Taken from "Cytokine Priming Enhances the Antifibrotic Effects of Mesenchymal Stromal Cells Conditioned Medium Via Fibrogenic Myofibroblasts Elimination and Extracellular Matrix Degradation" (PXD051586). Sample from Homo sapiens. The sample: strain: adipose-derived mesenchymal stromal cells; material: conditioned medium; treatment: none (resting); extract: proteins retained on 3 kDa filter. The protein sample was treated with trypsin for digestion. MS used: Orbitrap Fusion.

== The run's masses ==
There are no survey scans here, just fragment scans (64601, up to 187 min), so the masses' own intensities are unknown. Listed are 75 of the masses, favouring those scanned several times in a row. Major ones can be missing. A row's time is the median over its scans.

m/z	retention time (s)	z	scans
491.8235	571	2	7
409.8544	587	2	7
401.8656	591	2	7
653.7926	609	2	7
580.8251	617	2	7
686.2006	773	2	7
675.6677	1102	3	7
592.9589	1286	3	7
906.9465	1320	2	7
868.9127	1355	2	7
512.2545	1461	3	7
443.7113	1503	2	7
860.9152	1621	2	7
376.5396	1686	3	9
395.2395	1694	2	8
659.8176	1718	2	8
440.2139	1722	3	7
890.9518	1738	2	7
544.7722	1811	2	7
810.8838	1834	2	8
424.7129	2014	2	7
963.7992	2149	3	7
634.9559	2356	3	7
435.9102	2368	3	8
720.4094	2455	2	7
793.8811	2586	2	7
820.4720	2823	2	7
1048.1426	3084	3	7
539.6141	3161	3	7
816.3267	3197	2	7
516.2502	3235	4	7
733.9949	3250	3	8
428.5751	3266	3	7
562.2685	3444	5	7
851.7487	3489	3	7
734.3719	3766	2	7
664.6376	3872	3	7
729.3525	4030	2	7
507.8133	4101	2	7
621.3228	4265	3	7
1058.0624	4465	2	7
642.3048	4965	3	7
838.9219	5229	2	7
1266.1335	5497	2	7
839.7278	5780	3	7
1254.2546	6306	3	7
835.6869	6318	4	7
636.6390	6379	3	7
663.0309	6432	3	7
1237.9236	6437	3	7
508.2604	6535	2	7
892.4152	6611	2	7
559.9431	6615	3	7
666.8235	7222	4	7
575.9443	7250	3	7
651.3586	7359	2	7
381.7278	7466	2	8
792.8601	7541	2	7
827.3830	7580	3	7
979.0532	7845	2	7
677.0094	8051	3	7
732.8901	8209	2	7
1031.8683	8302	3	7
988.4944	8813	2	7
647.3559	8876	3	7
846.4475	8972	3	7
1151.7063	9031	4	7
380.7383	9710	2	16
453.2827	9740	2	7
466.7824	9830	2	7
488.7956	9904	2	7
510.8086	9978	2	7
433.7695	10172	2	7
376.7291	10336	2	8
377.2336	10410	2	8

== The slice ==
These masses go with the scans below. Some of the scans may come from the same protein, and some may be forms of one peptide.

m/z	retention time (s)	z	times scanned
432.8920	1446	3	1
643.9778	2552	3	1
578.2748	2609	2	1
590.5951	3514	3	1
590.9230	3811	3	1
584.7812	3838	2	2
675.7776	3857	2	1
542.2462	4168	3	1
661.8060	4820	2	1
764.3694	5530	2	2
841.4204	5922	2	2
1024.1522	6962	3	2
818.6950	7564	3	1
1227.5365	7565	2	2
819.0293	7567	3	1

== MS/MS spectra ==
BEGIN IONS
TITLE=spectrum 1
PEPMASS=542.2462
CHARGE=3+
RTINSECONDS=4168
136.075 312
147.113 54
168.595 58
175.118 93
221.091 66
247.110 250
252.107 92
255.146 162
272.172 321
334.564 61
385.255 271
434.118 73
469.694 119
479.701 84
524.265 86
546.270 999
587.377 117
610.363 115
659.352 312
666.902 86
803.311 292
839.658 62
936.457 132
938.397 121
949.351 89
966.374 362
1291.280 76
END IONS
Likeliest peptide: C(+58.01)INHYGGYLC(+58.01)LPR
Match confidence: 0.99
Source protein: EGF-containing fibulin-like extracellular matrix protein 2 (EFEMP2, O95967)
Fragment matches: 136.075 is Y immonium, 175.118 is y1+, 221.091 is int(YG), 247.110 is a2+, 252.107 is int(NH), 255.146 is y2-NH3+, 272.172 is y2+, 385.255 is y3+, 546.270 is y4+, 659.352 is y5+, 803.311 is b7+, 936.457 is y8+, 949.351 is b8-NH3+, 966.374 is b8+

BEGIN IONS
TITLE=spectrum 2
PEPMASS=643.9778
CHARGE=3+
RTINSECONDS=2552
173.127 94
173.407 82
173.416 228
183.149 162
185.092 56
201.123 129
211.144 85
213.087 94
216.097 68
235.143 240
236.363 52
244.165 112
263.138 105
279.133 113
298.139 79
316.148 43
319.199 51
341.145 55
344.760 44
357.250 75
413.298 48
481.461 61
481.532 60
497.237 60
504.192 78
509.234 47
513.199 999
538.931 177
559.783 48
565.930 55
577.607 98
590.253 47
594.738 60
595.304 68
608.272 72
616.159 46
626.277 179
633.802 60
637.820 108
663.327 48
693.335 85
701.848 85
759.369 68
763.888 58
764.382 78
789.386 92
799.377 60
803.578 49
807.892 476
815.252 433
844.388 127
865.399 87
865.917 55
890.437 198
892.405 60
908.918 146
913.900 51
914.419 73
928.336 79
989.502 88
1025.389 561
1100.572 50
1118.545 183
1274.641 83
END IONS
Likeliest peptide: LSDPDQGVEVTGHFETAK
Match confidence: 0.99
Source protein: Inter-alpha-trypsin inhibitor heavy chain H4 (ITIH4, Q3T052, Bos taurus), a common contaminant
Fragment matches: 173.127 is a2+, 201.123 is b2+, 298.139 is b3-H2O+, 316.148 is b3+, 319.199 is y3+, 341.145 is int(PDQ), 497.237 is int(PDQGV), 538.931 is y15+++, 559.783 is y10++, 595.304 is y5+, 626.277 is int(PDQGVE), 637.820 is y12++, 693.335 is y13-NH3++, 701.848 is y13++, 759.369 is y14++, 789.386 is y7+, 799.377 is y15-NH3++, 807.892 is y15++, 865.399 is y16++, 890.437 is y8+, 892.405 is b17++, 908.918 is y17++, 989.502 is y9+, 1118.545 is y10+, 1274.641 is y12+

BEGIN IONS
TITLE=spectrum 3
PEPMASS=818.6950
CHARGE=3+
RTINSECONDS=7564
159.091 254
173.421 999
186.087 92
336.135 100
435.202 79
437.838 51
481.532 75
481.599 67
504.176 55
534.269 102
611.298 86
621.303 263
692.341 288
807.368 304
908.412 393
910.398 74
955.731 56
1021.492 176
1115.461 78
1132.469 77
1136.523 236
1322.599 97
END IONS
Likeliest peptide: GQWGTVC(+58.01)DNLWDLTDASVVC(+58.01)R
Match confidence: 0.99
Source protein: Galectin-3-binding protein (LGALS3BP, Q08380)
Fragment matches: 159.091 is W immonium, 186.087 is b2+, 336.135 is y2+, 435.202 is y3+, 504.176 is int(C(+58.01)DNL), 534.269 is y4+, 611.298 is b6-H2O+, 621.303 is y5+, 692.341 is y6+, 807.368 is y7+, 908.412 is y8+, 1021.492 is y9+, 1132.469 is b10+, 1136.523 is y10+, 1322.599 is y11+

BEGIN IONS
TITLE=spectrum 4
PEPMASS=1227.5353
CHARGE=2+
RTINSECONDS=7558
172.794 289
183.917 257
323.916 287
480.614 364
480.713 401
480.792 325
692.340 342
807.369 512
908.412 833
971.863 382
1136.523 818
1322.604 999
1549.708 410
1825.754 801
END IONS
The same neutral mass as scan 3, at another charge and at about the same time. Recurring here: scan 3's y6+, y7+, y8+, y10+ and y11+.
Likeliest peptide: GQWGTVC(+58.01)DNLWDLTDASVVC(+58.01)R
Match confidence: 0.90
Source protein: Galectin-3-binding protein (LGALS3BP, Q08380)
Fragment matches: 692.340 is y6+, 807.369 is y7+, 908.412 is y8+, 1136.523 is y10+, 1322.604 is y11+, 1549.708 is y13+, 1825.754 is y15+

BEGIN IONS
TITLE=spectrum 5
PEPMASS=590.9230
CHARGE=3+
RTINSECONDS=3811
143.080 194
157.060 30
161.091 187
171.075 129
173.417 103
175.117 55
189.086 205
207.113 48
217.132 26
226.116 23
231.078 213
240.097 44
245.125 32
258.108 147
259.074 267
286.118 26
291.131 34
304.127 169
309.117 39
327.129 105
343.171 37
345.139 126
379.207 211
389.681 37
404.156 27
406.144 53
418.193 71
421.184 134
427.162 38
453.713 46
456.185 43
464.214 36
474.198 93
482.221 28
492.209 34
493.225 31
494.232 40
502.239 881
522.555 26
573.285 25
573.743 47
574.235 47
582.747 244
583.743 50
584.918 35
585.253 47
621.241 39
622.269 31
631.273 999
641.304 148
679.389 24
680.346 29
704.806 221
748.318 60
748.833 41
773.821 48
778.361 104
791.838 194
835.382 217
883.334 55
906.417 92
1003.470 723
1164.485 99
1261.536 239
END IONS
Likeliest peptide: STSSFPC(+58.01)PAGHFN(+0.98)GFR
Match confidence: 0.99
Source protein: Galectin-3-binding protein (LGALS3BP, Q08380)
Fragment matches: 161.091 is a2+, 171.075 is b2-H2O+, 175.117 is y1+, 189.086 is b2+, 217.132 is int(FP-CO), 226.116 is int(PAG), 231.078 is int(PC(+58.01)-CO), 245.125 is int(FP), 258.108 is b3-H2O+, 259.074 is int(PC(+58.01)), 345.139 is b4-H2O+, 379.207 is y3+, 389.681 is y6++, 406.144 is int(FPC(+58.01)), 418.193 is y7++, 427.162 is int(PC(+58.01)PA), 453.713 is y8++, 492.209 is b5-H2O+, 494.232 is y4+, 502.239 is y9++, 574.235 is y10-NH3++, 582.747 is y10++, 584.918 is p-H2O+++, 585.253 is p-H2O+++ isotope, 621.241 is int(PC(+58.01)PAGH), 631.273 is y11++, 641.304 is y5+, 704.806 is y12++, 748.318 is y13++, 778.361 is y6+, 791.838 is y14++, 835.382 is y7+, 906.417 is y8+, 1003.470 is y9+, 1164.485 is y10+, 1261.536 is y11+

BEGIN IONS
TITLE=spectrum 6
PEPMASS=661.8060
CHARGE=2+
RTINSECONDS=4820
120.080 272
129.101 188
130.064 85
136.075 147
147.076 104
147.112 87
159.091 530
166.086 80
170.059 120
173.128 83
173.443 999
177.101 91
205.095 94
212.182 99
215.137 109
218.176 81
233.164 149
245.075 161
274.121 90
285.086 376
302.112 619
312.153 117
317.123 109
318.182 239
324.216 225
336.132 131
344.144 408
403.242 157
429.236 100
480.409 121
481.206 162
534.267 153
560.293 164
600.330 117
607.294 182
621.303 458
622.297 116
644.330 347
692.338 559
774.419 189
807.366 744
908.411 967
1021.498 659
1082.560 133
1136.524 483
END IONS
Against scan 4, the neutral mass is about 1131.46 Da lighter. The peaks in common include scan 4's y6+, y7+, y8+ and y10+.
Likeliest peptide: WDLTDASVVC(+58.01)R
Match confidence: 0.99
Source protein: Galectin-3-binding protein (LGALS3BP, Q08380)
Fragment matches: 159.091 is W immonium, 215.137 is int(LT), 274.121 is a2+, 302.112 is b2+, 336.132 is y2+, 534.267 is y4+, 621.303 is y5+, 692.338 is y6+, 807.366 is y7+, 908.411 is y8+, 1021.498 is y9+, 1136.524 is y10+

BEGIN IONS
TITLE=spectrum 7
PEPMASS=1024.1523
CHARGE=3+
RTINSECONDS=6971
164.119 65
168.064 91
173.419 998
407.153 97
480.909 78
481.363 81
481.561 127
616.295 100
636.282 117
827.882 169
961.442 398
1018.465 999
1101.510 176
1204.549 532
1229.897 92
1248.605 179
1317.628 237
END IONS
Likeliest peptide: FSSHVSGTLGQFYQDVLWGPLDTADDSK
Match confidence: 0.90
Source protein: Inter-alpha-trypsin inhibitor heavy chain H4 (ITIH4, Q3T052, Bos taurus), a common contaminant
Fragment matches: 407.153 is int(YQD), 616.295 is b12-NH3++, 636.282 is y6+, 827.882 is b15++, 961.442 is y9+, 1018.465 is y10+, 1204.549 is y11+, 1248.605 is b12+, 1317.628 is y12+

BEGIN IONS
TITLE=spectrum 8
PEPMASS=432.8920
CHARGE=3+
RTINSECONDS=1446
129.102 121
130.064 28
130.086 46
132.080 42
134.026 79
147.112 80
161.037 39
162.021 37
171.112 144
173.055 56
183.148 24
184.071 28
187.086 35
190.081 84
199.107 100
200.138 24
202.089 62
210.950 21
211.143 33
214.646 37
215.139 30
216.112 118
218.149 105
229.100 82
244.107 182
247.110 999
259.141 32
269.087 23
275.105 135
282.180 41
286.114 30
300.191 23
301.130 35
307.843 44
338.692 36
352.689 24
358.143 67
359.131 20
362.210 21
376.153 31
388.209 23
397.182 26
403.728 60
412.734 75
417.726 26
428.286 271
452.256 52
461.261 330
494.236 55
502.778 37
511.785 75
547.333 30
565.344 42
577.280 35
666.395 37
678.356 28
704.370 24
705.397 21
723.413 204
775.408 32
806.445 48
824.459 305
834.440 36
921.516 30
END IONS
Likeliest peptide: C(+58.01)ITPTGTHPLAK
Match confidence: 0.99
Source protein: Progranulin (GRN, P28799)
Fragment matches: 129.102 is y1-H2O+, 130.086 is y1-NH3+, 134.026 is a1+, 147.112 is y1+, 171.112 is int(TP-CO), 183.148 is int(PL-CO), 199.107 is int(TP), 200.138 is y2-H2O+, 211.143 is int(PL), 214.646 is y4++, 215.139 is int(IT), 218.149 is y2+, 247.110 is a2+, 275.105 is b2+, 282.180 is int(PLA), 307.843 is y9+++, 358.143 is b3-H2O+, 362.210 is y7++, 376.153 is b3+, 397.182 is int(TGTH), 403.728 is y8-H2O++, 412.734 is y8++, 428.286 is y4+, 452.256 is y9-H2O++, 461.261 is y9++, 494.236 is int(PTGTH), 502.778 is y10-H2O++, 511.785 is y10++, 565.344 is y5+, 666.395 is y6+, 705.397 is y7-H2O+, 723.413 is y7+, 806.445 is y8-H2O+, 824.459 is y8+, 921.516 is y9+

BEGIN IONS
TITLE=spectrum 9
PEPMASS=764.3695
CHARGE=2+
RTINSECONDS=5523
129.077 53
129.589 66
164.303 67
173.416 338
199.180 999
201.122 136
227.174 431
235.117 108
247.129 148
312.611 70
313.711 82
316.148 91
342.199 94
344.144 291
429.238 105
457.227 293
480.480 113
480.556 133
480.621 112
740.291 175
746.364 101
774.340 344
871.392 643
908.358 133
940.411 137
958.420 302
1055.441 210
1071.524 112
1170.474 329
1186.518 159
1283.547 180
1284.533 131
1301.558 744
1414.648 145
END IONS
Likeliest peptide: ILDDLSPHDQFDL
Match confidence: 0.99
Source protein: Inter-alpha-trypsin inhibitor heavy chain H4 (ITIH4, Q3T052, Bos taurus), a common contaminant
Fragment matches: 199.180 is a2+, 201.122 is int(LS), 227.174 is b2+, 235.117 is int(PH), 247.129 is y2+, 316.148 is int(DLS), 342.199 is b3+, 344.144 is int(LDD), 457.227 is b4+, 774.340 is y6+, 871.392 is y7+, 940.411 is y8-H2O+, 958.420 is y8+, 1071.524 is y9+, 1186.518 is y10+, 1283.547 is y11-H2O+, 1284.533 is y11-NH3+, 1301.558 is y11+, 1414.648 is y12+

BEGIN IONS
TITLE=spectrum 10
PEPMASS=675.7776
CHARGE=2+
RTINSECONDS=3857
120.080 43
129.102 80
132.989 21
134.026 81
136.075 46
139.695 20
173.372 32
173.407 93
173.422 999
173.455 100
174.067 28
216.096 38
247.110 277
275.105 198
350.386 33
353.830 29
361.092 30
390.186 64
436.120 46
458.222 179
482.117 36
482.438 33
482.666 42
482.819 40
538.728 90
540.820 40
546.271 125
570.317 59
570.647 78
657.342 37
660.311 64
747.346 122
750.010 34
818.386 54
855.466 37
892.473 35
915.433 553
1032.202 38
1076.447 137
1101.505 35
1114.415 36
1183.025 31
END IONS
Likeliest peptide: C(+58.01)LC(+58.01)PASNPLC(+58.01)R
Match confidence: 0.99
Source protein: EGF-containing fibulin-like extracellular matrix protein 2 (EFEMP2, O95967)
Fragment matches: 134.026 is a1+, 247.110 is a2+, 275.105 is b2+, 436.120 is b3+, 458.222 is y8++, 538.728 is y9++, 546.271 is y4+, 660.311 is y5+, 747.346 is y6+, 818.386 is y7+, 915.433 is y8+, 1076.447 is y9+

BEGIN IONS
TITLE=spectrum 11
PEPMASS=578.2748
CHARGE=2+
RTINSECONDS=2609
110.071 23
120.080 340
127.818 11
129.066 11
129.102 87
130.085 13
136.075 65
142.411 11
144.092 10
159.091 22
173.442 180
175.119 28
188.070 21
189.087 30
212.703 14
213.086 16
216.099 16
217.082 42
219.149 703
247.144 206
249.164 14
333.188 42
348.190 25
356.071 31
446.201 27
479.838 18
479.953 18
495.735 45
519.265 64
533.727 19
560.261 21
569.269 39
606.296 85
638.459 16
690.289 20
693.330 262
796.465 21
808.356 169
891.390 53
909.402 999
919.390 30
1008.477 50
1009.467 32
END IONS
Likeliest peptide: FVTDSSWSAR
Match confidence: 0.99
Source protein: Galectin-3-binding protein (LGALS3BP, Q08380)
Fragment matches: 120.080 is F immonium, 159.091 is W immonium, 175.119 is y1+, 189.087 is int(TD-CO), 217.082 is int(TD), 219.149 is a2+, 247.144 is b2+, 333.188 is y3+, 348.190 is b3+, 446.201 is y8-H2O++, 495.735 is y9-H2O++, 519.265 is y4+, 569.269 is p-H2O++, 606.296 is y5+, 693.330 is y6+, 808.356 is y7+, 891.390 is y8-H2O+, 909.402 is y8+, 1008.477 is y9+

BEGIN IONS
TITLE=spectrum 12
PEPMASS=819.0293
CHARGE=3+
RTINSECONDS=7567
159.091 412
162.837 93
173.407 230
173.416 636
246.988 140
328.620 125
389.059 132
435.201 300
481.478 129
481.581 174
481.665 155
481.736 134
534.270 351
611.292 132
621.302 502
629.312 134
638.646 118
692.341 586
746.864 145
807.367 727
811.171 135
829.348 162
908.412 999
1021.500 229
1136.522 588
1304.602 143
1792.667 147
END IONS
Likeliest peptide: GQWGTVC(+58.01)DNLWDLTDASVVC(+58.01)R with an M+1 precursor
Match confidence: 0.90
Source protein: Galectin-3-binding protein (LGALS3BP, Q08380)
Fragment matches: 159.091 is W immonium, 435.201 is y3+, 534.270 is y4+, 611.292 is b6-H2O+, 621.302 is y5+, 629.312 is b6+, 692.341 is y6+, 807.367 is y7+, 908.412 is y8+, 1021.500 is y9+, 1136.522 is y10+, 1304.602 is y11-H2O+

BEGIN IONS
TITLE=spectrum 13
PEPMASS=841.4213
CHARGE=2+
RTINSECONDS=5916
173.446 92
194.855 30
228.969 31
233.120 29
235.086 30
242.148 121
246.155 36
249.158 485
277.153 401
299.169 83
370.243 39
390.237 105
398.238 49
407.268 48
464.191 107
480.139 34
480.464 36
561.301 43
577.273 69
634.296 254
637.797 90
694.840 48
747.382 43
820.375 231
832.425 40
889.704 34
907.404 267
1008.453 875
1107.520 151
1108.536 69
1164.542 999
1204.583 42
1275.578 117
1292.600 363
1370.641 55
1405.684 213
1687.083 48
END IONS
Likeliest peptide: no reliable match

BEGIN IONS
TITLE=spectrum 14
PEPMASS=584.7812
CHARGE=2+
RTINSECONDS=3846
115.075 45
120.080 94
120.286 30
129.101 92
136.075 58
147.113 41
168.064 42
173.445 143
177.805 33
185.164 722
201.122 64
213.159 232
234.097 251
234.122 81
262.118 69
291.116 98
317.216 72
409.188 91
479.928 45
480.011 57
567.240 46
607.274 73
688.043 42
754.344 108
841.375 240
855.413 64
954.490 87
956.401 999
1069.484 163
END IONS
Likeliest peptide: VLDSFC(+58.01)EGLK
Match confidence: 0.99
Source protein: Hemoglobin fetal subunit beta (P02081, Bos taurus) (or a close relative), a common contaminant
Fragment matches: 120.080 is F immonium, 129.101 is y1-H2O+, 147.113 is y1+, 185.164 is a2+, 213.159 is b2+, 317.216 is y3+, 607.274 is y5+, 754.344 is y6+, 841.375 is y7+, 956.401 is y8+, 1069.484 is y9+

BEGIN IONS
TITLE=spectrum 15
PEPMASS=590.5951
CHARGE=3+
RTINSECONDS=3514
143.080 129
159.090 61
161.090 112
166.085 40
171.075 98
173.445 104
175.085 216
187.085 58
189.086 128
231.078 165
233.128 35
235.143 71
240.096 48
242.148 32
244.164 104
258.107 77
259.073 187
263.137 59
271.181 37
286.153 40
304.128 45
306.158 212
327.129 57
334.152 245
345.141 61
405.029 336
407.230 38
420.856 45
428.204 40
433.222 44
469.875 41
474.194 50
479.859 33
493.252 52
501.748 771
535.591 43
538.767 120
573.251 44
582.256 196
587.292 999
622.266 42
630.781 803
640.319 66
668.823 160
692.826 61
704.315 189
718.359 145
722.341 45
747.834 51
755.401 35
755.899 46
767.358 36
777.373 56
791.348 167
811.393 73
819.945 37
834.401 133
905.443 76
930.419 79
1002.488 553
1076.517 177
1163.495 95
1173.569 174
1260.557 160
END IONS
Against scan 5, this peptide measures about 0.98 Da lighter. The peaks in common include that scan's b2+. Shifted by that mass: scan 5's y4+ to 493.252, y5+ to 640.319, y6+ to 777.373, y7+ to 834.401, y8+ to 905.443.
Likeliest peptide: STSSFPC(+58.01)PAGHFNGFR
Match confidence: 0.99
Source protein: Galectin-3-binding protein (LGALS3BP, Q08380)
Fragment matches: 161.090 is a2+, 171.075 is b2-H2O+, 189.086 is b2+, 231.078 is int(PC(+58.01)-CO), 258.107 is b3-H2O+, 259.073 is int(PC(+58.01)), 345.141 is b4-H2O+, 493.252 is y4+, 501.748 is y9++, 582.256 is y10++, 622.266 is y11-NH3++, 630.781 is y11++, 640.319 is y5+, 704.315 is y12++, 747.834 is y13++, 777.373 is y6+, 791.348 is y14++, 834.401 is y7+, 905.443 is y8+, 1002.488 is y9+, 1163.495 is y10+, 1260.557 is y11+

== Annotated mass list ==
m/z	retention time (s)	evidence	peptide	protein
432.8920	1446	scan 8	C(+58.01)ITPTGTHPLAK	GRN
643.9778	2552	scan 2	LSDPDQGVEVTGHFETAK	ITIH4 of Bos taurus, a contaminant
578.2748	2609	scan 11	FVTDSSWSAR	LGALS3BP
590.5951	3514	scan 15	STSSFPC(+58.01)PAGHFNGFR	LGALS3BP
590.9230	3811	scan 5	STSSFPC(+58.01)PAGHFN(+0.98)GFR	LGALS3BP
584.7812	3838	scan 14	VLDSFC(+58.01)EGLK	Hemoglobin fetal subunit beta (P02081) of Bos taurus (or a close relative), a contaminant
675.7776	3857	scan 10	C(+58.01)LC(+58.01)PASNPLC(+58.01)R	EFEMP2
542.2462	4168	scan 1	C(+58.01)INHYGGYLC(+58.01)LPR	EFEMP2
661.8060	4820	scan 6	WDLTDASVVC(+58.01)R	LGALS3BP
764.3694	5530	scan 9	ILDDLSPHDQFDL	ITIH4 of Bos taurus, a contaminant
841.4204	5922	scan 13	unknown	-
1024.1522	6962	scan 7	FSSHVSGTLGQFYQDVLWGPLDTADDSK	ITIH4 of Bos taurus, a contaminant
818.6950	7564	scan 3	GQWGTVC(+58.01)DNLWDLTDASVVC(+58.01)R	LGALS3BP
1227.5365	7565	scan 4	GQWGTVC(+58.01)DNLWDLTDASVVC(+58.01)R	LGALS3BP
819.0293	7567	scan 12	GQWGTVC(+58.01)DNLWDLTDASVVC(+58.01)R with an M+1 precursor	LGALS3BP

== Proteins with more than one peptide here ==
- Scans 1 and 10: 2 peptides of EGF-containing fibulin-like extracellular matrix protein 2 (EFEMP2, O95967). These scans cover residues 71-83 and 327-337 of its 443 residues.
- Scans 2, 7 and 9: 3 peptides of Inter-alpha-trypsin inhibitor heavy chain H4 (ITIH4, Q3T052, Bos taurus), a common contaminant. These scans cover residues 301-313, 746-763 and 853-880 of its 916 residues.
- Scans 3, 4, 5, 6, 11, 12 and 15: 4 peptides of Galectin-3-binding protein (LGALS3BP, Q08380). These scans cover residues 43-63, 417-426 and 555-570 of its 585 residues.